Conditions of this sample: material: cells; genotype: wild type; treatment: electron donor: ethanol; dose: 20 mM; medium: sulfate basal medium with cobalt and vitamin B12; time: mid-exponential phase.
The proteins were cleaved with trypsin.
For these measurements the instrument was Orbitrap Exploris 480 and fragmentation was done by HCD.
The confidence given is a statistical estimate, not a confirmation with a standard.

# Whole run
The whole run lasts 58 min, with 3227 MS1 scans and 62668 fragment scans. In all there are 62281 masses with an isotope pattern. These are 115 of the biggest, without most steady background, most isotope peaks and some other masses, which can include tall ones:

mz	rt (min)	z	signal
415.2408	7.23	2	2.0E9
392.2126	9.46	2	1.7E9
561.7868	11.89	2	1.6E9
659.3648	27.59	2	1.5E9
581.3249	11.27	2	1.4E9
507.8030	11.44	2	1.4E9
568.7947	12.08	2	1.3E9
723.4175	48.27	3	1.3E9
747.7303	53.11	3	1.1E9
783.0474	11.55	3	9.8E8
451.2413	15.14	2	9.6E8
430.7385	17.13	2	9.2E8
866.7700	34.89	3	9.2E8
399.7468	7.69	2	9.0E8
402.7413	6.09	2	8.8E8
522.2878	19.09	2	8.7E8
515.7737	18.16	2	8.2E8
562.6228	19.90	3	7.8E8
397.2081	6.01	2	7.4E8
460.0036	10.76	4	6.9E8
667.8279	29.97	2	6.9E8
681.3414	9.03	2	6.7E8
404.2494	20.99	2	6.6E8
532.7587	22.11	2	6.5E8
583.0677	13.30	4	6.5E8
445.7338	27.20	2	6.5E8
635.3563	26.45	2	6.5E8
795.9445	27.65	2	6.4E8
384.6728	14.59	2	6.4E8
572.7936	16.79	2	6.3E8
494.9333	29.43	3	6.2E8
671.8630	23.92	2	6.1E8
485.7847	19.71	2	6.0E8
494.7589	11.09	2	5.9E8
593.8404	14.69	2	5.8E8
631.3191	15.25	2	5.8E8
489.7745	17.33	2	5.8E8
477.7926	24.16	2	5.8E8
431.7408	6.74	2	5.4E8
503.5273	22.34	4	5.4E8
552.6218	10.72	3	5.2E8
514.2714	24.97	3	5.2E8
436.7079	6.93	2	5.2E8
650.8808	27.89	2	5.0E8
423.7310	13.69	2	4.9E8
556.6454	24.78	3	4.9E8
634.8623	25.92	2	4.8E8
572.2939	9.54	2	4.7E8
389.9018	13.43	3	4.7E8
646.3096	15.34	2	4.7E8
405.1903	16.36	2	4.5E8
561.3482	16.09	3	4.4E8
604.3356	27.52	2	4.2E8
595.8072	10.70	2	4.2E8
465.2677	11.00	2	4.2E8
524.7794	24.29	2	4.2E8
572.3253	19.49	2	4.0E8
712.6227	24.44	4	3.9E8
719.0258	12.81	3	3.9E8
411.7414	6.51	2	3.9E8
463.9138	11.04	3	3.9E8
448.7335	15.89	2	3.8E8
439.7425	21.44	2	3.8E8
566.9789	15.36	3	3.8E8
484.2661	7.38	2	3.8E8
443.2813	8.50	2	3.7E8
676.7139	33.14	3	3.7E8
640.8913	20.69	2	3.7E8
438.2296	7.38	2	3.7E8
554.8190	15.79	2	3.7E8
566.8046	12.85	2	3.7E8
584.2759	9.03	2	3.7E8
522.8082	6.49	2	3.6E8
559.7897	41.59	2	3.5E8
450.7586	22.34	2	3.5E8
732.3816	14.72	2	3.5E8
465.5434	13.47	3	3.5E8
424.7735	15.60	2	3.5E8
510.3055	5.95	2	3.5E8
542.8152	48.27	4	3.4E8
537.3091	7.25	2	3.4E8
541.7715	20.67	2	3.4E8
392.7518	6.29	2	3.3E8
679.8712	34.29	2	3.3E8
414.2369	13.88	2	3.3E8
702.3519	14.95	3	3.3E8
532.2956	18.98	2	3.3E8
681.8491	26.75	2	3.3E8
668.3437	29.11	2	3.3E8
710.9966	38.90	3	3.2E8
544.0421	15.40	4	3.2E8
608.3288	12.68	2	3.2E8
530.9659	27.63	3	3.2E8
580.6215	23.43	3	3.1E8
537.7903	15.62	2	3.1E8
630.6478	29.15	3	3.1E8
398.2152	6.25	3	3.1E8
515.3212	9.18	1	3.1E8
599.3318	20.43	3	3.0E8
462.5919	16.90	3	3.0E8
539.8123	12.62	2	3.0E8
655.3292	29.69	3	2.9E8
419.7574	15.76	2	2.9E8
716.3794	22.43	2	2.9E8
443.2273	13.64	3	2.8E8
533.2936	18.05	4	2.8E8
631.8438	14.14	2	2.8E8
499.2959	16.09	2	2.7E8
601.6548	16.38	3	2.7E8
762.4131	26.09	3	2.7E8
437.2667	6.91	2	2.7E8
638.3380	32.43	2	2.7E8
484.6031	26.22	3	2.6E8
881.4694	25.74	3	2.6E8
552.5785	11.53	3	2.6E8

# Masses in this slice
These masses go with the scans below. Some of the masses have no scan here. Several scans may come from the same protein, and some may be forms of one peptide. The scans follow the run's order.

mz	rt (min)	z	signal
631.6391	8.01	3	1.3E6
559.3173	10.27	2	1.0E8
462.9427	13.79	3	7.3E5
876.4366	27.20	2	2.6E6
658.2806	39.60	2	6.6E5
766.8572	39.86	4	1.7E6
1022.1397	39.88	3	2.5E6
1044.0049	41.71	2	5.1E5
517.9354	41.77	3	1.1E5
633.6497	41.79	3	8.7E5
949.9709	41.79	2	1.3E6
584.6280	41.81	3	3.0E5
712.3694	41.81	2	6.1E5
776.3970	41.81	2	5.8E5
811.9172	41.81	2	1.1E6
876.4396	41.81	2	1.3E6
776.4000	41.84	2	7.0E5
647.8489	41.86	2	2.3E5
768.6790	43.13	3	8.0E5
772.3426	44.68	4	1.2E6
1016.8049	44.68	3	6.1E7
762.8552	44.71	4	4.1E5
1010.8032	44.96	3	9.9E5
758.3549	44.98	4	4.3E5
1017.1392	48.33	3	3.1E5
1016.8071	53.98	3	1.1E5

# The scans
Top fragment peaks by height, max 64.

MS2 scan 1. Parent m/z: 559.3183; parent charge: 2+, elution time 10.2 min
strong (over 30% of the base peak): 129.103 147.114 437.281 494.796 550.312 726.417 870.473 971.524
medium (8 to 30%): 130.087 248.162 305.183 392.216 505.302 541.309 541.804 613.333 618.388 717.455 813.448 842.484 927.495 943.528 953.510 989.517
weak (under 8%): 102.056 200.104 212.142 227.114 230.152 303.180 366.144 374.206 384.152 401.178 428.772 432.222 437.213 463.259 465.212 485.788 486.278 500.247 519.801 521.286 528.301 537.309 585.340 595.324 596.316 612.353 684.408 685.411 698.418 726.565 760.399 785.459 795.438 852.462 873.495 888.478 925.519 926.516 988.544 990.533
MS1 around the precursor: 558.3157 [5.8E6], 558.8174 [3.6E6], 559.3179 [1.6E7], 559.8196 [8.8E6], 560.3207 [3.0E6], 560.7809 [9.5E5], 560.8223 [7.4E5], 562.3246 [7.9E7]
Leading candidate: EDRVILSGTK [99%]
Protein: sulfate adenylyltransferase (sat, A0A4P6HMC6, Solidesulfovibrio carbinolicus)
Explained peaks:
a1: 102.056
y1-H2O: 129.103
y1-NH3: 130.087
y1: 147.114
y2-H2O: 230.152
y2: 248.162
y3: 305.183
y4-H2O: 374.206
b3-NH3: 384.152
y4: 392.216
b3: 401.178
y8-NH3++: 428.772
y8++: 437.281
y9-H2O++: 485.788
y9-NH3++: 486.278
y9++: 494.796
b4: 500.247
y5: 505.302
prec-H2O++: 550.312
a5: 585.340
b5-H2O: 595.324
b5: 613.333
y6: 618.388
a6: 698.418
y7: 717.455
b6: 726.417
a7: 785.459
b7-H2O: 795.438
b7: 813.448
b8-H2O: 852.462
b8: 870.473
a9: 943.528
b9-H2O: 953.510
b9: 971.524

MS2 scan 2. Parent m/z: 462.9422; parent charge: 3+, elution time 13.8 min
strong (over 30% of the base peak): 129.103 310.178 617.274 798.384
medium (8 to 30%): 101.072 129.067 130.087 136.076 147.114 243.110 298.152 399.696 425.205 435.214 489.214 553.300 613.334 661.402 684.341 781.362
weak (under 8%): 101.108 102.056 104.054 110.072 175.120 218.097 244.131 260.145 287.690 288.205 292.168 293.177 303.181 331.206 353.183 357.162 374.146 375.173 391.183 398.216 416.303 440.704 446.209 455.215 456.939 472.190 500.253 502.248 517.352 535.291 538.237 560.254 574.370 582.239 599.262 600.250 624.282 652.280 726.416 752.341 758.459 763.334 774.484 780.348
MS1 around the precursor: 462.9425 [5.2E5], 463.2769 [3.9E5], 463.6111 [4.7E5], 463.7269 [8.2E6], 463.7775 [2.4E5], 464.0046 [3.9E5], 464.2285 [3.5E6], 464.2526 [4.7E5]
Against scan 1, the neutral mass is about 269.18 Da heavier. Recurring here: that scan's b4, b5 and b6. Moved by the same mass: scan 1's y1 to 416.303 (y3 here), y2 to 517.352 (y4 here), y3 to 574.370 (y5 here), y4 to 661.402 (y6 here), y5 to 774.484 (y7 here).
Leading candidate: EDRVILSGTKLR [90%]
Protein: sulfate adenylyltransferase (sat, A0A4P6HMC6, Solidesulfovibrio carbinolicus)
Explained peaks:
imm K: 101.108
a1: 102.056
y1: 175.120
y5++: 287.690
y2: 288.205
y6++: 331.206
b7-H2O++: 398.216
y3: 416.303
prec-H2O+++: 456.939
b4: 500.253
y4: 517.352
y5: 574.370
b5: 613.334
y6: 661.402
b6: 726.416
y7: 774.484

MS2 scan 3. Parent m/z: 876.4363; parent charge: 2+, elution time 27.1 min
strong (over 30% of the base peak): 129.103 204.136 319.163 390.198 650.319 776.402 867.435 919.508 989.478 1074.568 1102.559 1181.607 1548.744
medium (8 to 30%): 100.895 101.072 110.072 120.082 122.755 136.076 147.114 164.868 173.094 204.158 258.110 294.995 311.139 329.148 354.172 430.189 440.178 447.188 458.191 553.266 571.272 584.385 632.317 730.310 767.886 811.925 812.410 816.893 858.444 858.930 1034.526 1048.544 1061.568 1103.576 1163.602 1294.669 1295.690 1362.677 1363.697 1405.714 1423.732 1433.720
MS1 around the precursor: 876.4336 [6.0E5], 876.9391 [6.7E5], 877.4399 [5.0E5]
Leading candidate: EAQEIFDRIPYADGK [99%]
Protein: sulfate adenylyltransferase (sat, A0A4P6HMC6, Solidesulfovibrio carbinolicus)
Explained peaks:
imm Q: 101.072
imm F: 120.082
y1-H2O: 129.103
imm Y: 136.076
y1: 147.114
a2: 173.094
y2: 204.136
int. QE: 258.110
b3-H2O: 311.139
y3: 319.163
b3: 329.148
y4: 390.198
b4-H2O: 440.178
int. PYAD: 447.188
b4: 458.191
y5: 553.266
b5: 571.272
y6: 650.319
y13-NH3++: 767.886
y13++: 776.402
y14++: 811.925
prec-H2O++: 867.435
y8: 919.508
b8: 989.478
y9: 1034.526
a9: 1074.568
b9: 1102.559
y10-H2O: 1163.602
y10: 1181.607
b11: 1362.677
y12-H2O: 1405.714
y12: 1423.732
b12: 1433.720
b13: 1548.744

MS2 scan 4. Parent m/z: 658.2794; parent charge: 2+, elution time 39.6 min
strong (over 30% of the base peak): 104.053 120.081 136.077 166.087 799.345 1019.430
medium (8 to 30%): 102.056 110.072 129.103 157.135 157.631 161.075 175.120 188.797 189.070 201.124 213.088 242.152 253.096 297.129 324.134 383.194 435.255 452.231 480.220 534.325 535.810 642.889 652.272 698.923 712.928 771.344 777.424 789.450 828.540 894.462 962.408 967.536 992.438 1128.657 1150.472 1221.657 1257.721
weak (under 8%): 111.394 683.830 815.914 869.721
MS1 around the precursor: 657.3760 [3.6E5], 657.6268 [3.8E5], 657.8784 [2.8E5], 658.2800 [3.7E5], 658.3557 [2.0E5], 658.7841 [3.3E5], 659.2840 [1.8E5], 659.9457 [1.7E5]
Leading candidate: DHAGVGDFYGMF [99%]
Protein: sulfate adenylyltransferase (sat, A0A4P6HMC6, Solidesulfovibrio carbinolicus)
Explained peaks:
imm M: 104.053
imm H: 110.072
imm F: 120.081
imm Y: 136.077
int. GM-CO: 161.075
y1: 166.087
int. GM: 189.070
b2: 253.096
y2: 297.129
b3: 324.134
a5: 452.231
b5: 480.220
b7: 652.272
a8: 771.344
b8: 799.345
b9: 962.408
y9: 992.438
b10: 1019.430
b11: 1150.472

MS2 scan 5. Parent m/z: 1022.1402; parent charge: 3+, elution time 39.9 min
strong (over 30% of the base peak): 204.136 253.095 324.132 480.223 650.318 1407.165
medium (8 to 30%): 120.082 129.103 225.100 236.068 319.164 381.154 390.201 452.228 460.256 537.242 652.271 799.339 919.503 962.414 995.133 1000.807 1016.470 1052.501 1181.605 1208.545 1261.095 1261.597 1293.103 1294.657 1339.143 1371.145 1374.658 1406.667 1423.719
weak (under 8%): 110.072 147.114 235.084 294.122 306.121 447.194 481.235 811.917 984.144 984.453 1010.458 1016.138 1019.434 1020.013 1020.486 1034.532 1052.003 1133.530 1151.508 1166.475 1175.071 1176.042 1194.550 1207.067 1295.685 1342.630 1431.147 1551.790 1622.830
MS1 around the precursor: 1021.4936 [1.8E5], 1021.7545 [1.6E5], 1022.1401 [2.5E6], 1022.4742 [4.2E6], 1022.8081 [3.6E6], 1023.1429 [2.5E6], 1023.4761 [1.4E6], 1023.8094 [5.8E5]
Relative to scan 3, the neutral mass is about 1312.54 Da heavier. Recurring here: scan 3's y3, y4, y6, y8, y9, y10, y12 and y14++.
Leading candidate: DHAGVGDFYGM(+15.99)FEAQEIFDRIPYADGK [99%]
Protein: sulfate adenylyltransferase (sat, A0A4P6HMC6, Solidesulfovibrio carbinolicus)
Explained peaks:
imm H: 110.072
imm F: 120.082
y1-H2O: 129.103
y1: 147.114
y2: 204.136
a2: 225.100
b2-H2O: 235.084
b2: 253.095
b3-H2O: 306.121
y3: 319.164
b3: 324.132
b4: 381.154
y4: 390.201
a5: 452.228
y8++: 460.256
b5: 480.223
b6: 537.242
y6: 650.318
b7: 652.271
b8: 799.339
y14++: 811.917
y8: 919.503
b9: 962.414
prec-CH4SO+++: 1000.807
prec-H2O+++: 1016.138
prec-NH3+++: 1016.470
b10: 1019.434
y9: 1034.532
y18++: 1052.003
y18++ isotope: 1052.501
y19++: 1133.530
b20++: 1151.508
b11: 1166.475
y20-CH4SO++: 1175.071
y10: 1181.605
y20++: 1207.067
y22-CH4SO++: 1261.095
y22-CH4SO++ isotope: 1261.597
y22++: 1293.103
y24-CH4SO++: 1339.143
y23++: 1342.630
y24++: 1371.145
y25-CH4SO++: 1374.658
y25++: 1406.667
y25++ isotope: 1407.165
y12: 1423.719
b25++: 1431.147
y13: 1551.790
y14: 1622.830

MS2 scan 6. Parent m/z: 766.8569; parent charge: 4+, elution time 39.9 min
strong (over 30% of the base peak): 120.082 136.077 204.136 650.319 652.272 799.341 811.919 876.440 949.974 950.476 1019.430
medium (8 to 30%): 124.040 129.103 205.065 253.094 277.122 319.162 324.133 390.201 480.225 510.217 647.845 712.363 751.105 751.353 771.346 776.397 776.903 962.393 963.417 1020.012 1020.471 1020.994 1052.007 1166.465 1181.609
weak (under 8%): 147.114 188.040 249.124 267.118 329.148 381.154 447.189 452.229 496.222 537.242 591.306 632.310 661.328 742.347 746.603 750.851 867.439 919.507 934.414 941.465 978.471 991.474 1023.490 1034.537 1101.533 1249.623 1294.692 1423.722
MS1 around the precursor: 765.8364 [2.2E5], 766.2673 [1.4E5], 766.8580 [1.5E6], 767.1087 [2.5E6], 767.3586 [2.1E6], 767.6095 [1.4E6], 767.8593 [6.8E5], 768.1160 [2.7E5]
Same neutral mass as scan 5, at another charge and at about the same time. The peaks in common include scan 5's y4, y6, y8, y9, y10, y12, y14++ and y18++.
Leading candidate: DHAGVGDFYGM(+15.99)FEAQEIFDRIPYADGK [99%]
Protein: sulfate adenylyltransferase (sat, A0A4P6HMC6, Solidesulfovibrio carbinolicus)
Explained peaks:
imm F: 120.082
y1-H2O: 129.103
imm Y: 136.077
y1: 147.114
y2: 204.136
int. GM(+15.99): 205.065
int. FE-CO: 249.124
b2: 253.094
int. FE: 277.122
y3: 319.162
b3: 324.133
int. EAQ: 329.148
b4: 381.154
y4: 390.201
int. PYAD: 447.189
a5: 452.229
b5: 480.225
b10++: 510.217
b6: 537.242
y10++: 591.306
y6-H2O: 632.310
y11++: 647.845
y6: 650.319
b7: 652.272
y12++: 712.363
prec-CH4SO++++: 750.851
prec-CH4SO++++ isotope: 751.105
prec-CH4SO++++ 2nd isotope: 751.353
a8: 771.346
y13++: 776.397
y13++ isotope: 776.903
b8: 799.341
y14++: 811.919
y15-H2O++: 867.439
y15++: 876.440
y8: 919.507
y16-NH3++: 941.465
y16++: 949.974
y16++ isotope: 950.476
b10: 1019.430
y17++: 1023.490
y9: 1034.537
y18++: 1052.007
b11: 1166.465
y10: 1181.609
y11: 1294.692
y12: 1423.722

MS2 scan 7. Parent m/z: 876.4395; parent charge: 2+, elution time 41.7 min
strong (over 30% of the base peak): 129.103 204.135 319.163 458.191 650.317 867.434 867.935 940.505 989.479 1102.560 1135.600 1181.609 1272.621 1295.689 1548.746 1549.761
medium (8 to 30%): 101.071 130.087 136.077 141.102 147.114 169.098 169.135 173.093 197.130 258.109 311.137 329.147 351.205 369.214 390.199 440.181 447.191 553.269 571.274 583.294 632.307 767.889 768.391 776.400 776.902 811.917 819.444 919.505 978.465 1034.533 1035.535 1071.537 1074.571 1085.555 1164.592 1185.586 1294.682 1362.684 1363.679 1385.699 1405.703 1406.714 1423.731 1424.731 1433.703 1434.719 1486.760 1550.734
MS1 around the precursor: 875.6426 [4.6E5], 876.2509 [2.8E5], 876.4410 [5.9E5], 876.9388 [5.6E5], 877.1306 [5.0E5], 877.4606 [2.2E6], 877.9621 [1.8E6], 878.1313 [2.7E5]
The same precursor as scan 3, but 15 min later. Shared peaks include scan 3's y5, y6, y8, y9, y10, y12, y13++ and y14++.
Leading candidate: EAQEIFDRIPYADGK [99%]
Protein: sulfate adenylyltransferase (sat, A0A4P6HMC6, Solidesulfovibrio carbinolicus)
Explained peaks:
imm Q: 101.071
y1-H2O: 129.103
y1-NH3: 130.087
imm Y: 136.077
y1: 147.114
a2: 173.093
y2: 204.135
int. QE: 258.109
b3-H2O: 311.137
y3: 319.163
b3: 329.147
y4: 390.199
b4-H2O: 440.181
int. PYAD: 447.191
b4: 458.191
y5: 553.269
b5: 571.274
y6-H2O: 632.307
y6: 650.317
y13-NH3++: 767.889
y13-NH3++ isotope: 768.391
y13++: 776.400
y13++ isotope: 776.902
y14++: 811.917
prec-H2O++: 867.434
prec-NH3++: 867.935
y8: 919.505
b8: 989.479
y9: 1034.533
y9 isotope: 1035.535
a9: 1074.571
b9: 1102.560
y10: 1181.609
y11: 1294.682
y11 isotope: 1295.689
b11: 1362.684
b11 isotope: 1363.679
y12-H2O: 1405.703
y12-NH3: 1406.714
y12: 1423.731
y12 isotope: 1424.731
b12: 1433.703
b12 isotope: 1434.719
b13: 1548.746
b13 isotope: 1549.761

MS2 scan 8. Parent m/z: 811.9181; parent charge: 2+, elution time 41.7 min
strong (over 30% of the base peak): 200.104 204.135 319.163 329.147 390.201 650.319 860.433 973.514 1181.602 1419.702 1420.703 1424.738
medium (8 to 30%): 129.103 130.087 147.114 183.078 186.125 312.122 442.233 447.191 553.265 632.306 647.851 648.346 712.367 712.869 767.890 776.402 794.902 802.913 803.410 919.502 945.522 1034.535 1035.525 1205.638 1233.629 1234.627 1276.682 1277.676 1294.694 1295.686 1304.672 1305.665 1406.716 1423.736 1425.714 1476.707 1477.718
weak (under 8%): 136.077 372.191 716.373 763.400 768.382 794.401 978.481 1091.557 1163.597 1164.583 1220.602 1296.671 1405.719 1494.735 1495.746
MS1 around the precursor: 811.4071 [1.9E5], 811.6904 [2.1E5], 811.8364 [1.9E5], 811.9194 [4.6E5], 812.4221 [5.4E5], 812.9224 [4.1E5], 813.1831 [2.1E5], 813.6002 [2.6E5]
Relative to scan 3, this peptide measures about 129.04 Da lighter. Recurring here: scan 3's y4, y5, y6, y8, y9, y10, y12 and y13++. Moved by the same mass: that scan's b4 to 329.147 (b3 here), b5 to 442.233 (b4 here), b8 to 860.433 (b7 here), b9 to 973.514 (b8 here), b11 to 1233.629 (b10 here).
Leading candidate: AQEIFDRIPYADGK [99%]
Protein: sulfate adenylyltransferase (sat, A0A4P6HMC6, Solidesulfovibrio carbinolicus)
Explained peaks:
y1-H2O: 129.103
y1-NH3: 130.087
imm Y: 136.077
y1: 147.114
b2-NH3: 183.078
y2-H2O: 186.125
b2: 200.104
y2: 204.135
b3-NH3: 312.122
y3: 319.163
b3: 329.147
y4-H2O: 372.191
y4: 390.201
b4: 442.233
int. PYAD: 447.191
y5: 553.265
y6-H2O: 632.306
y11++: 647.851
y6: 650.319
y12++: 712.367
y12++ isotope: 712.869
y7: 763.400
y13-NH3++: 767.890
y13++: 776.402
prec-H2O++: 802.913
prec-NH3++: 803.410
b7: 860.433
y8: 919.502
a8: 945.522
b8: 973.514
y9: 1034.535
y10-H2O: 1163.597
y10-NH3: 1164.583
y10: 1181.602
a10: 1205.638
b10: 1233.629
b10 isotope: 1234.627
y11-H2O: 1276.682
y11-H2O isotope: 1277.676
y11: 1294.694
y11 isotope: 1295.686
b11: 1304.672
b11 isotope: 1305.665
y12-H2O: 1405.719
y12-NH3: 1406.716
b12: 1419.702
b12 isotope: 1420.703
y12: 1423.736
y12 isotope: 1424.738
b13: 1476.707
b13 isotope: 1477.718

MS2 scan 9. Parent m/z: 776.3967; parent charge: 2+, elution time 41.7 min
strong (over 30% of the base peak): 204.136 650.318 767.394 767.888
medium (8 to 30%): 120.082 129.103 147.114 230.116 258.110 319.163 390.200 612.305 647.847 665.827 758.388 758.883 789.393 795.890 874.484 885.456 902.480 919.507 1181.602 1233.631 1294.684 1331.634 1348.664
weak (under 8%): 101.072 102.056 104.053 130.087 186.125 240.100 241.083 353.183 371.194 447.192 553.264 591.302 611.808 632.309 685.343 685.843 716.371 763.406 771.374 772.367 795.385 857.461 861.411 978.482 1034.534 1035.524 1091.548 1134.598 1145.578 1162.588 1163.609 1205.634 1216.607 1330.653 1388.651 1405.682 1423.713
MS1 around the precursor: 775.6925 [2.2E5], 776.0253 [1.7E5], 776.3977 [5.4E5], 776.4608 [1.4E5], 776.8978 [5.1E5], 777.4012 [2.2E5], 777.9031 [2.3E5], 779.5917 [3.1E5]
Relative to scan 8, the neutral mass is about 71.04 Da lighter. Shared peaks include that scan's y5, y6, y7, y8, y9, y10, y11 and y11++. Shifted by that mass: scan 8's b3 to 258.110 (b2 here), b4 to 371.194 (b3 here), b7 to 789.393 (b6 here), b8 to 902.480 (b7 here), b10 to 1162.588 (b9 here).
Leading candidate: QEIFDRIPYADGK [99%]
Protein: sulfate adenylyltransferase (sat, A0A4P6HMC6, Solidesulfovibrio carbinolicus)
Explained peaks:
a1: 101.072
imm E: 102.056
imm F: 120.082
y1-H2O: 129.103
y1-NH3: 130.087
y1: 147.114
y2-H2O: 186.125
y2: 204.136
a2: 230.116
b2-H2O: 240.100
b2-NH3: 241.083
b2: 258.110
y3: 319.163
b3-H2O: 353.183
b3: 371.194
y4: 390.200
int. PYAD: 447.192
y5: 553.264
y10++: 591.302
y6-H2O: 632.309
y11++: 647.847
y6: 650.318
b11-H2O++: 665.827
y7: 763.406
prec-H2O++: 767.394
prec-NH3++: 767.888
b6-NH3: 772.367
b6: 789.393
a7: 874.484
b7-NH3: 885.456
b7: 902.480
y8: 919.507
y9: 1034.534
a9: 1134.598
b9-NH3: 1145.578
b9: 1162.588
y10: 1181.602
a10: 1205.634
b10-NH3: 1216.607
b10: 1233.631
y11: 1294.684
b11-H2O: 1330.653
b11-NH3: 1331.634
b11: 1348.664
b12-NH3: 1388.651
b12: 1405.682

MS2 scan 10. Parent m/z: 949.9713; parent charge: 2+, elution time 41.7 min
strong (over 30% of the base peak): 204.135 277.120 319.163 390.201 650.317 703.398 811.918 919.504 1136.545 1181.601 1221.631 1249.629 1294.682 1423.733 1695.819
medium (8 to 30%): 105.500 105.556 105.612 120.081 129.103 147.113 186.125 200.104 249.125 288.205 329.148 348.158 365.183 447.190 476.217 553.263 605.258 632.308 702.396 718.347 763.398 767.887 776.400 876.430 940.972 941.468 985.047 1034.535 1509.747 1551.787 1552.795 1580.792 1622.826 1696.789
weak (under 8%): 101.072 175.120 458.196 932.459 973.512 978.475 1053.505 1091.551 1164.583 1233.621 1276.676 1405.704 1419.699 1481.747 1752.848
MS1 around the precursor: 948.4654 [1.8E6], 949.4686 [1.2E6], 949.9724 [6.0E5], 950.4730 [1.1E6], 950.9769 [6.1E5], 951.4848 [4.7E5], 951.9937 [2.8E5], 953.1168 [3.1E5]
Against scan 7, the neutral mass is about 147.06 Da heavier. The two peak together, so the shorter may have broken off the longer in the ion source. The peaks in common include scan 7's y6, y8, y9, y10, y11, y12, y13++ and y14++. Moved by the same mass: that scan's b3 to 476.217 (b4 here), b4 to 605.258 (b5 here), b5 to 718.347 (b6 here), b8 to 1136.545 (b9 here), b9 to 1249.629 (b10 here).
Leading candidate: FEAQEIFDRIPYADGK [99%]
Protein: sulfate adenylyltransferase (sat, A0A4P6HMC6, Solidesulfovibrio carbinolicus)
Explained peaks:
imm Q: 101.072
imm F: 120.081
y1-H2O: 129.103
y1: 147.113
y2-H2O: 186.125
int. AQ: 200.104
y2: 204.135
a2: 249.125
b2: 277.120
y3: 319.163
int. EAQ: 329.148
b3: 348.158
y4: 390.201
int. PYAD: 447.190
b4: 476.217
y5: 553.263
b5: 605.258
y6-H2O: 632.308
y6: 650.317
b6: 718.347
y7: 763.398
y13-NH3++: 767.887
y13++: 776.400
y14++: 811.918
y15++: 876.430
y8: 919.504
prec-H2O++: 940.972
prec-NH3++: 941.468
y9: 1034.535
b9: 1136.545
y10-NH3: 1164.583
y10: 1181.601
a10: 1221.631
b10: 1249.629
y11-H2O: 1276.676
y11: 1294.682
y12-H2O: 1405.704
y12: 1423.733
a12: 1481.747
b12: 1509.747
y13: 1551.787
a13: 1552.795
b13: 1580.792
y14: 1622.826
b14: 1695.819
b15: 1752.848

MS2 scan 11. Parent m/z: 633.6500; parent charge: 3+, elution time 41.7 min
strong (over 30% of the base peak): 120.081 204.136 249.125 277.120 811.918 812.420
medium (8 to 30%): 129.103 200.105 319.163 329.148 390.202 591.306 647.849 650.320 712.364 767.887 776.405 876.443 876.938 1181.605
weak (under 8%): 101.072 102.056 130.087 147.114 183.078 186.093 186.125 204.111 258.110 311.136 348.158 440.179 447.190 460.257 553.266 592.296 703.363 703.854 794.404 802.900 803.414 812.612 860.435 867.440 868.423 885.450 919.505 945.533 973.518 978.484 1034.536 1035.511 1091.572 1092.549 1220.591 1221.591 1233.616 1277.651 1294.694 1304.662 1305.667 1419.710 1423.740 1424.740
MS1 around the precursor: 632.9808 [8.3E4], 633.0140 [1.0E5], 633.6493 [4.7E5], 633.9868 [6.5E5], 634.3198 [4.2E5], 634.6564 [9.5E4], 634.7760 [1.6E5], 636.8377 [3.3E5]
The same neutral mass as scan 10, at another charge and at about the same time. Recurring here: scan 10's y8, y9, y10, y11, y12, y13++, y14++ and y15++.
Leading candidate: FEAQEIFDRIPYADGK [99%]
Protein: sulfate adenylyltransferase (sat, A0A4P6HMC6, Solidesulfovibrio carbinolicus)
Explained peaks:
imm Q: 101.072
imm E: 102.056
imm F: 120.081
y1-H2O: 129.103
y1-NH3: 130.087
y1: 147.114
y2-H2O: 186.125
int. AQ: 200.105
y2: 204.136
a2: 249.125
int. QE: 258.110
b2: 277.120
int. EAQ-H2O: 311.136
y3: 319.163
int. EAQ: 329.148
b3: 348.158
y4: 390.202
int. PYAD: 447.190
y8++: 460.257
y5: 553.266
y10++: 591.306
y11++: 647.849
y6: 650.320
y12-H2O++: 703.363
y12-NH3++: 703.854
y12++: 712.364
y13-NH3++: 767.887
y13++: 776.405
y14-NH3++: 803.414
y14++: 811.918
y14++ isotope: 812.420
y15-H2O++: 867.440
y15++: 876.443
y15++ isotope: 876.938
y8: 919.505
y9: 1034.536
y10: 1181.605
y11-NH3: 1277.651
y11: 1294.694
y12: 1423.740
y12 isotope: 1424.740

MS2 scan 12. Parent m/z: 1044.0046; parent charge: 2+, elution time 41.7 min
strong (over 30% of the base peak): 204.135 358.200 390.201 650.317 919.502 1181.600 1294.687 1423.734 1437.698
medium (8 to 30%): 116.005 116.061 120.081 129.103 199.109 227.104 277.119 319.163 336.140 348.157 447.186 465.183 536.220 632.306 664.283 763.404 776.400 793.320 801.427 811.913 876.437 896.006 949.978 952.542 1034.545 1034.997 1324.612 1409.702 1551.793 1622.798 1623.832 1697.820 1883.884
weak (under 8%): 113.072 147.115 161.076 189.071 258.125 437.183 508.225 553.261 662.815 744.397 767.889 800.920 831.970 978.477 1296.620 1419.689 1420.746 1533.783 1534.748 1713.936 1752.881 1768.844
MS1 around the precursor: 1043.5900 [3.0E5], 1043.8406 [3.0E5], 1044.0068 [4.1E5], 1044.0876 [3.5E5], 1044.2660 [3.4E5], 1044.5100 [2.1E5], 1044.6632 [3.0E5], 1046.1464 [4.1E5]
Relative to scan 11, this peptide measures about 188.07 Da heavier. Recurring here: scan 11's y8, y9, y10, y11, y12, y13++, y14++ and y15++. Moved by the same mass: that scan's b2 to 465.183 (b4 here), b3 to 536.220 (b5 here).
Leading candidate: GMFEAQEIFDRIPYADGK [99%]
Protein: sulfate adenylyltransferase (sat, A0A4P6HMC6, Solidesulfovibrio carbinolicus)
Explained peaks:
imm F: 120.081
y1-H2O: 129.103
y1: 147.115
a2: 161.076
b2: 189.071
y2: 204.135
int. FE: 277.119
y3: 319.163
b3: 336.140
int. FEA: 348.157
y4: 390.201
b4: 465.183
a5: 508.225
b5: 536.220
y5: 553.261
y6-H2O: 632.306
y6: 650.317
b11++: 662.815
b6: 664.283
y7: 763.404
y13-NH3++: 767.889
y13++: 776.400
b7: 793.320
y14++: 811.913
y15++: 876.437
y8: 919.502
y16++: 949.978
y9: 1034.545
prec-H2O++: 1034.997
y10: 1181.600
y11: 1294.687
a11: 1296.620
b11: 1324.612
a12: 1409.702
b12-H2O: 1419.689
y12: 1423.734
b12: 1437.698
y13-H2O: 1533.783
b13: 1534.748
y13: 1551.793
b14: 1697.820
b15: 1768.844
b16: 1883.884

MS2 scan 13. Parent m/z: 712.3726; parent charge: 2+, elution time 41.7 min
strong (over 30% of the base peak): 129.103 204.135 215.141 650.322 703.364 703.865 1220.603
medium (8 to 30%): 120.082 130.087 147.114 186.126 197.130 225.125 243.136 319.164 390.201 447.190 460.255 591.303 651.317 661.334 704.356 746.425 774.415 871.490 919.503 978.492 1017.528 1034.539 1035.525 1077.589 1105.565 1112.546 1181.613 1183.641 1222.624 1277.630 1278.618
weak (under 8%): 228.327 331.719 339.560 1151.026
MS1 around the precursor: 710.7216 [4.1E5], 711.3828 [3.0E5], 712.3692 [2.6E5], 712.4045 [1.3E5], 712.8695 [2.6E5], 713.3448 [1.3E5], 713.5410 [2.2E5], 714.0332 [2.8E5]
Against scan 9, the neutral mass is about 128.05 Da lighter. Shared peaks include scan 9's y1, y2, y3, y6, y8, y10 and y10++. Shifted by that mass: that scan's b6 to 661.334 (b5 here), b7 to 774.415 (b6 here), b9 to 1034.539 (b8 here), b10 to 1105.565 (b9 here), b11 to 1220.603 (b10 here).
Leading candidate: EIFDRIPYADGK [99%]
Protein: sulfate adenylyltransferase (sat, A0A4P6HMC6, Solidesulfovibrio carbinolicus)
Explained peaks:
imm F: 120.082
y1-H2O: 129.103
y1-NH3: 130.087
y1: 147.114
y2-H2O: 186.126
y2: 204.135
a2: 215.141
b2-H2O: 225.125
b2: 243.136
y3: 319.164
b3: 390.201
int. PYAD: 447.190
y8++: 460.255
y10++: 591.303
y6: 650.322
b5: 661.334
prec-H2O++: 703.364
prec-NH3++: 703.865
a6: 746.425
b6: 774.415
y8: 919.503
b8: 1034.539
b9: 1105.565
y10: 1181.613
b10: 1220.603
b11: 1277.630

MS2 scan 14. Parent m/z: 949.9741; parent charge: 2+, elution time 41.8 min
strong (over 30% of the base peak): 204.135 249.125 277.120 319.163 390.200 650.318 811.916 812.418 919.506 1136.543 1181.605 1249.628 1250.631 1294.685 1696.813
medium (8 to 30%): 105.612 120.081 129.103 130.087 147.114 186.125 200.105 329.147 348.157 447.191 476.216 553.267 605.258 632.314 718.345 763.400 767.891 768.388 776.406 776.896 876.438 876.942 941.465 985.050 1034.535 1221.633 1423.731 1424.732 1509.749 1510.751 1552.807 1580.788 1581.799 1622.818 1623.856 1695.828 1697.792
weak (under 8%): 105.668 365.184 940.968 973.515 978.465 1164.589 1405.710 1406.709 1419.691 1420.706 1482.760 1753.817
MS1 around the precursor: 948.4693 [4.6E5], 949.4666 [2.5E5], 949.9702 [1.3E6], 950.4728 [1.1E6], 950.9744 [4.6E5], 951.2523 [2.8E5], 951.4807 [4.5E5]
The same neutral mass as scan 11, at another charge and at about the same time. Recurring here: that scan's y6, y8, y9, y10, y11, y12, y14++ and y15++.
Leading candidate: FEAQEIFDRIPYADGK [99%]
Protein: sulfate adenylyltransferase (sat, A0A4P6HMC6, Solidesulfovibrio carbinolicus)
Explained peaks:
imm F: 120.081
y1-H2O: 129.103
y1-NH3: 130.087
y1: 147.114
y2-H2O: 186.125
int. AQ: 200.105
y2: 204.135
a2: 249.125
b2: 277.120
y3: 319.163
int. EAQ: 329.147
b3: 348.157
y4: 390.200
int. PYAD: 447.191
b4: 476.216
y5: 553.267
b5: 605.258
y6: 650.318
b6: 718.345
y7: 763.400
y13-NH3++: 767.891
y13-NH3++ isotope: 768.388
y14++: 811.916
y15++: 876.438
y15++ isotope: 876.942
y8: 919.506
prec-H2O++: 940.968
prec-NH3++: 941.465
y9: 1034.535
b9: 1136.543
y10: 1181.605
a10: 1221.633
b10: 1249.628
b10 isotope: 1250.631
y11: 1294.685
y12-H2O: 1405.710
y12-NH3: 1406.709
y12: 1423.731
y12 isotope: 1424.732
b12: 1509.749
b12 isotope: 1510.751
b13: 1580.788
b13 isotope: 1581.799
y14: 1622.818

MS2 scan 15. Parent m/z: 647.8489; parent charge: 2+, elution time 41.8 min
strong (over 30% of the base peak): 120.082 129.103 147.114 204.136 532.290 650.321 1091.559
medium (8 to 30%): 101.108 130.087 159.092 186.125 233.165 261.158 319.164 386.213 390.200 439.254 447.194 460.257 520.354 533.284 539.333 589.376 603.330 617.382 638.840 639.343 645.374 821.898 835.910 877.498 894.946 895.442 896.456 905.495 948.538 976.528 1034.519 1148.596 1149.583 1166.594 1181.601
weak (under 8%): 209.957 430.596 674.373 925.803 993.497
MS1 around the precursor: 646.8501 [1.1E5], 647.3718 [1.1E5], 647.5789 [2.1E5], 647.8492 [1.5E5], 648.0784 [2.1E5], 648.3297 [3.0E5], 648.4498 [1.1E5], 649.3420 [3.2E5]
Relative to scan 13, the neutral mass is about 129.05 Da lighter. Shared peaks include that scan's y1, y2, y3, y6, y8++ and y10. Moved by the same mass: scan 13's b3 to 261.158 (b2 here), b5 to 532.290 (b4 here), b6 to 645.374 (b5 here), b8 to 905.495 (b7 here), b9 to 976.528 (b8 here).
Leading candidate: IFDRIPYADGK [99%]
Protein: sulfate adenylyltransferase (sat, A0A4P6HMC6, Solidesulfovibrio carbinolicus)
Explained peaks:
imm K: 101.108
imm F: 120.082
y1-H2O: 129.103
y1-NH3: 130.087
y1: 147.114
y2-H2O: 186.125
y2: 204.136
a2: 233.165
b2: 261.158
y3: 319.164
y4: 390.200
int. PYAD: 447.194
y8++: 460.257
b4: 532.290
a5: 617.382
prec-H2O++: 638.840
prec-H2O++ isotope: 639.343
b5: 645.374
y6: 650.321
a7: 877.498
b7: 905.495
a8: 948.538
b8: 976.528
b9: 1091.559
y10: 1181.601

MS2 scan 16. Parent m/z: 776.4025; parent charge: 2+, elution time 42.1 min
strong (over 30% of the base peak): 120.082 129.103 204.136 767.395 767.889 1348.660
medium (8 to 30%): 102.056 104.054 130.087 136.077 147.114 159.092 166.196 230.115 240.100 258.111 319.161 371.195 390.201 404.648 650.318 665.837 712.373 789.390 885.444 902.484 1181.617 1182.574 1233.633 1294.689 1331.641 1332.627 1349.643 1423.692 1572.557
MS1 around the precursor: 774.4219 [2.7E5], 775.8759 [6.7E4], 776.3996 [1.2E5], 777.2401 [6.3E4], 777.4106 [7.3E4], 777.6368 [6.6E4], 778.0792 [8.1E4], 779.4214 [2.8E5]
The same precursor as scan 9 and at about the same time. Shared peaks include that scan's b11, y1, y2, y3, y4, y6, y10 and y11.
Leading candidate: QEIFDRIPYADGK [99%]
Protein: sulfate adenylyltransferase (sat, A0A4P6HMC6, Solidesulfovibrio carbinolicus)
Explained peaks:
imm E: 102.056
imm F: 120.082
y1-H2O: 129.103
y1-NH3: 130.087
imm Y: 136.077
y1: 147.114
y2: 204.136
a2: 230.115
b2-H2O: 240.100
b2: 258.111
y3: 319.161
b3: 371.195
y4: 390.201
y6: 650.318
b11-H2O++: 665.837
y12++: 712.373
prec-H2O++: 767.395
prec-NH3++: 767.889
b6: 789.390
b7-NH3: 885.444
b7: 902.484
y10: 1181.617
b10: 1233.633
y11: 1294.689
b11-NH3: 1331.641
b11: 1348.660

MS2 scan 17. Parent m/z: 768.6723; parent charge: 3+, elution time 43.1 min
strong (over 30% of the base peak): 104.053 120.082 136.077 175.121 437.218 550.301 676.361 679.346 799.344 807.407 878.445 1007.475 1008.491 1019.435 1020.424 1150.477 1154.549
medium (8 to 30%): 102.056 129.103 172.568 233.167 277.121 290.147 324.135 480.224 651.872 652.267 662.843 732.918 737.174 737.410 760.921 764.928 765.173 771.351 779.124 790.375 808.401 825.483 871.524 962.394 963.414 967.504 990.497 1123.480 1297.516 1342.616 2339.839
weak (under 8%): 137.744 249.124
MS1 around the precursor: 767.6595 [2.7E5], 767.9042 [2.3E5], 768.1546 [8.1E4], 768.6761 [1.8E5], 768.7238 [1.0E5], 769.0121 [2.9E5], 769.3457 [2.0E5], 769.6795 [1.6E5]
Relative to scan 4, this peptide measures about 988.45 Da heavier. Shared peaks include that scan's b3, b5, b7, b8, b9, b10 and b11. Moved by the same mass: that scan's y1 to 1154.549 (y9 here).
Leading candidate: DHAGVGDFYGMFEAQEIFDR [90%]
Protein: sulfate adenylyltransferase (sat, A0A4P6HMC6, Solidesulfovibrio carbinolicus)
Explained peaks:
imm E: 102.056
imm M: 104.053
imm F: 120.082
imm Y: 136.077
y1: 175.121
int. FE-CO: 249.124
int. FE: 277.121
y2: 290.147
b3: 324.135
y3: 437.218
b5: 480.224
y4: 550.301
b7: 652.267
y5: 679.346
a8: 771.351
y6-NH3: 790.375
b8: 799.344
y6: 807.407
y7: 878.445
b9: 962.394
y8: 1007.475
b10: 1019.435
b11: 1150.477
y9: 1154.549
b12: 1297.516
y11: 1342.616

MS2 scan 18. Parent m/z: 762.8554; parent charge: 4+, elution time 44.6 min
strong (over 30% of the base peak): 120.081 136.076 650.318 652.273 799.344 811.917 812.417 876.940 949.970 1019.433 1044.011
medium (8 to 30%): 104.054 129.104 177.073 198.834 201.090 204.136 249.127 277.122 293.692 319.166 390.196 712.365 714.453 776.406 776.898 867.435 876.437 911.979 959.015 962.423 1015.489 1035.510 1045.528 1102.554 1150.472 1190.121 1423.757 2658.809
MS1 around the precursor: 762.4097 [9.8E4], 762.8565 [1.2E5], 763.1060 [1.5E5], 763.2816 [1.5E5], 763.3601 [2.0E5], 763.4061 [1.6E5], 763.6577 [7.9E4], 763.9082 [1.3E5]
Against scan 6, the neutral mass is about 16.01 Da lighter. Recurring here: that scan's y3, y4, y6, y12++, y13++, y14++, y15++ and y16++. Moved by the same mass, divided by the ion's charge: scan 6's b11 to 1150.472, y17++ to 1015.489, y18++ to 1044.011.
Leading candidate: DHAGVGDFYGMFEAQEIFDRIPYADGK [99%]
Protein: sulfate adenylyltransferase (sat, A0A4P6HMC6, Solidesulfovibrio carbinolicus)
Explained peaks:
imm M: 104.054
imm F: 120.081
y1-H2O: 129.104
imm Y: 136.076
int. EA: 201.090
y2: 204.136
int. FE-CO: 249.127
int. FE: 277.122
y3: 319.166
y4: 390.196
y6: 650.318
b7: 652.273
y12++: 712.365
y13++: 776.406
b8: 799.344
y14++: 811.917
y14++ isotope: 812.417
y15-H2O++: 867.435
y15++: 876.437
y16++: 949.970
b9: 962.423
y17++: 1015.489
b10: 1019.433
y18-NH3++: 1035.510
y18++: 1044.011
b11: 1150.472
y12: 1423.757

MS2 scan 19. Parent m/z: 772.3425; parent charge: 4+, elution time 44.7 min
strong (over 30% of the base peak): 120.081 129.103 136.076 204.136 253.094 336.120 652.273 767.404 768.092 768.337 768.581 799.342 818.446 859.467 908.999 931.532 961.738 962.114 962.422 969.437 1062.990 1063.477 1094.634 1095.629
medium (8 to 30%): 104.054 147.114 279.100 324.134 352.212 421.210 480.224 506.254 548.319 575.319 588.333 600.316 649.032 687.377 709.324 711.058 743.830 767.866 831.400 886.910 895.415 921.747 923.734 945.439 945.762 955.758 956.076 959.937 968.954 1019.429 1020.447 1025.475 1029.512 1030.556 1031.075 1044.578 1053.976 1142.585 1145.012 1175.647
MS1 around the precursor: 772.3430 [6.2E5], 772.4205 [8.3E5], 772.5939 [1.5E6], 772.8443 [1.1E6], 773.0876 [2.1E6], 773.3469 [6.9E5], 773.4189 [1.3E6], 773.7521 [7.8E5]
Leading candidate: DHAGVGDFYGMFEAQEIFDRIPYADGK plus a calcium ion in place of two protons (+37.947 Da), site not determined [40%]
Protein: sulfate adenylyltransferase (sat, A0A4P6HMC6, Solidesulfovibrio carbinolicus), if the peptide is right
Explained peaks:
imm M: 104.054
imm F: 120.081
y1-H2O: 129.103
imm Y: 136.076
y1: 147.114
y2: 204.136
b2: 253.094
b3: 324.134
b5: 480.224
b7: 652.273
y25++++: 709.324
prec-NH3++++: 768.092
prec-NH3++++ isotope: 768.337
b8: 799.342
y15++: 895.415
y24+++: 921.747
y16-H2O++: 959.937
b25+++: 961.738
y16++: 968.954
b10: 1019.429
y18-H2O++: 1053.976
y18++: 1062.990

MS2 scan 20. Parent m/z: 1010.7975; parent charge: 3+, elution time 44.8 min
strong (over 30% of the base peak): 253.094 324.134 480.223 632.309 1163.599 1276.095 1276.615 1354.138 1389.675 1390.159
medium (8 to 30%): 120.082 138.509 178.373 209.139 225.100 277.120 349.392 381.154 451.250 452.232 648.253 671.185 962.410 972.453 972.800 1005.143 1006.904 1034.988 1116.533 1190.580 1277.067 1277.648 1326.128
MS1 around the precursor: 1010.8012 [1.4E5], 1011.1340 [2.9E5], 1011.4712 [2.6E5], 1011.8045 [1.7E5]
Leading candidate: DHAGVGDFYGMFEAQEIFDRIPYAD(-18.01)GK [35%]
Protein: sulfate adenylyltransferase (sat, A0A4P6HMC6, Solidesulfovibrio carbinolicus), if the peptide is right
Explained peaks:
imm F: 120.082
a2: 225.100
b2: 253.094
int. FE: 277.120
b3: 324.134
b4: 381.154
y8++: 451.250
a5: 452.232
b5: 480.223
y6: 632.309
b9: 962.410
prec-NH3+++: 1005.143
y18++: 1034.988
y19++: 1116.533
y10: 1163.599
y22++: 1276.095
y24++: 1354.138
y25++: 1389.675

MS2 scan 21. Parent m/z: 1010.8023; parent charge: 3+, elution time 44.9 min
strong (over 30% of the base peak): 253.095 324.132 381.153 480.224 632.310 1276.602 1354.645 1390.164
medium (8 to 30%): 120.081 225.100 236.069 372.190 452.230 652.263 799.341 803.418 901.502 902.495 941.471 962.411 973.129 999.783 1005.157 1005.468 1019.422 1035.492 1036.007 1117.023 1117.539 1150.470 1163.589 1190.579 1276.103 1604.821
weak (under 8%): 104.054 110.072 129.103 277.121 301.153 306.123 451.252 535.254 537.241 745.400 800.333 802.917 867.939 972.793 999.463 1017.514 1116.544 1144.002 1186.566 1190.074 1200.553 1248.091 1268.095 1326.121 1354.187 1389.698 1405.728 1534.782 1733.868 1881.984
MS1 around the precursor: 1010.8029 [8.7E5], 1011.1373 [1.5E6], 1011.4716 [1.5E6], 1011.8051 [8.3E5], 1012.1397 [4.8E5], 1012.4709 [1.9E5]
Relative to scan 18, the neutral mass is about 18.01 Da lighter. Recurring here: scan 18's b7, b8, b9, b10 and b11. Moved by the same mass, divided by the ion's charge: scan 18's y3 to 301.153, y4 to 372.190, y6 to 632.310, y12 to 1405.728, y14++ to 802.917.
Leading candidate: DHAGVGDFYGMFEAQEIFDRIPYAD(-18.01)GK [85%]
Protein: sulfate adenylyltransferase (sat, A0A4P6HMC6, Solidesulfovibrio carbinolicus)
Explained peaks:
imm M: 104.054
imm H: 110.072
imm F: 120.081
y1-H2O: 129.103
a2: 225.100
b2: 253.095
int. FE: 277.121
y3: 301.153
b3-H2O: 306.123
b3: 324.132
y4: 372.190
b4: 381.153
y8++: 451.252
a5: 452.230
b5: 480.224
y5: 535.254
b6: 537.241
y6: 632.310
b7: 652.263
y7: 745.400
b8: 799.341
y14++: 802.917
y14++ isotope: 803.418
y8: 901.502
b9: 962.411
b10: 1019.422
y19++: 1116.544
b11: 1150.470
y10: 1163.589
y20++: 1190.074
y22++: 1276.103
y12: 1405.728
y14: 1604.821
y15: 1733.868

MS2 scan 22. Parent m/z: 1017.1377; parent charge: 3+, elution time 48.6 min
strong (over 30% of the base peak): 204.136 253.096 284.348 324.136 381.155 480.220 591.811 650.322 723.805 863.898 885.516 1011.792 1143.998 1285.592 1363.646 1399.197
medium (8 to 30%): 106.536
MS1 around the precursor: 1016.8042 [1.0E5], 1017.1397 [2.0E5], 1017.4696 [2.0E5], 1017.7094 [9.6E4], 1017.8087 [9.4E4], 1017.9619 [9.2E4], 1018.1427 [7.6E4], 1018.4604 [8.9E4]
Compared with scan 6, the neutral mass is about 15.01 Da lighter. Recurring here: that scan's b2, b3, b4, b5, y2 and y6.
Leading candidate: DHAGVGDFYGMFEAQ(+0.98)EIFDRIPYADGK [65%]; alternatively DHAGVGDFYGMFEAQEIFDRIPYADGK with an M+1 precursor [10%]
Protein: sulfate adenylyltransferase (sat, A0A4P6HMC6, Solidesulfovibrio carbinolicus), if the peptide is right
Explained peaks for the leading candidate:
y2: 204.136
b2: 253.096
b3: 324.136
b4: 381.155
b5: 480.220
y6: 650.322
b20++: 1143.998
y22++: 1285.592
y24++: 1363.646

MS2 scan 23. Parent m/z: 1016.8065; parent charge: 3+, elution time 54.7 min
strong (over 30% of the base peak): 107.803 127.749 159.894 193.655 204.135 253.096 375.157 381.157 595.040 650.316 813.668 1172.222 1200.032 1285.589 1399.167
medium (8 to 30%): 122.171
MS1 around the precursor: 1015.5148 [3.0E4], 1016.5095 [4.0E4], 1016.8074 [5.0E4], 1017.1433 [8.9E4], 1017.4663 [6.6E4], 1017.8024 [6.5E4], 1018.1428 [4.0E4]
Relative to scan 6, this peptide measures about 16.00 Da lighter. The peaks in common include that scan's b2, b4, y2 and y6.
Leading candidate: DHAGVGDFYGMFEAQEIFDRIPYADGK [60%]
Protein: sulfate adenylyltransferase (sat, A0A4P6HMC6, Solidesulfovibrio carbinolicus), if the peptide is right
Explained peaks:
y2: 204.135
b2: 253.096
b4: 381.157
y6: 650.316
b21++: 1200.032

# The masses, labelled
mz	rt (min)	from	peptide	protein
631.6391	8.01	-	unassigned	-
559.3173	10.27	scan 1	EDRVILSGTK	sat
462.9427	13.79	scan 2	EDRVILSGTKLR	sat
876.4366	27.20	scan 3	EAQEIFDRIPYADGK	sat
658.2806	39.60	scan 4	DHAGVGDFYGMF	sat
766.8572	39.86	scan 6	DHAGVGDFYGM(+15.99)FEAQEIFDRIPYADGK	sat
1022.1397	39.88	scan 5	DHAGVGDFYGM(+15.99)FEAQEIFDRIPYADGK	sat
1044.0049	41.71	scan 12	GMFEAQEIFDRIPYADGK	sat
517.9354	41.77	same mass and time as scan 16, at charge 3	QEIFDRIPYADGK	sat
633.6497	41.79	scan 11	FEAQEIFDRIPYADGK	sat
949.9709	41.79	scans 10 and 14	FEAQEIFDRIPYADGK	sat
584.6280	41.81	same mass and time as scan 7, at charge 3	EAQEIFDRIPYADGK	sat
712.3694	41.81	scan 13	EIFDRIPYADGK	sat
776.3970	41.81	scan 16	QEIFDRIPYADGK	sat
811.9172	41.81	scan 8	AQEIFDRIPYADGK	sat
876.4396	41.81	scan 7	EAQEIFDRIPYADGK	sat
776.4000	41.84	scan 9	QEIFDRIPYADGK	sat
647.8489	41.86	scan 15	IFDRIPYADGK	sat
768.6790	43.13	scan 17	DHAGVGDFYGMFEAQEIFDR	sat
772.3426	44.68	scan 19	DHAGVGDFYGMFEAQEIFDRIPYADGK + a calcium ion in place of two protons (+37.947 Da) (site open) (only a guess)	sat, if the peptide is right
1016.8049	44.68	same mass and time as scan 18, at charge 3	DHAGVGDFYGMFEAQEIFDRIPYADGK	sat
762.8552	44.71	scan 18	DHAGVGDFYGMFEAQEIFDRIPYADGK	sat
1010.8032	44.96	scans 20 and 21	DHAGVGDFYGMFEAQEIFDRIPYAD(-18.01)GK	sat
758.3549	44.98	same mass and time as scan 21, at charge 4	DHAGVGDFYGMFEAQEIFDRIPYAD(-18.01)GK	sat
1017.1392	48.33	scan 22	DHAGVGDFYGMFEAQ(+0.98)EIFDRIPYADGK (uncertain)	sat, if the peptide is right
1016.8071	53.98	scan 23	DHAGVGDFYGMFEAQEIFDRIPYADGK (uncertain)	sat, if the peptide is right

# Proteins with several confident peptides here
- Scans 1, 2, 3, 4, 5, 6, 7, 8, 9, 10, 11, 12, 13, 14, 15, 16, 17, 18 and 21: 12 peptides of sulfate adenylyltransferase (sat, A0A4P6HMC6, Solidesulfovibrio carbinolicus). These scans cover residues 308-334 and 372-383 of its 430 residues. Scans 19, 20, 22 and 23 may belong here too.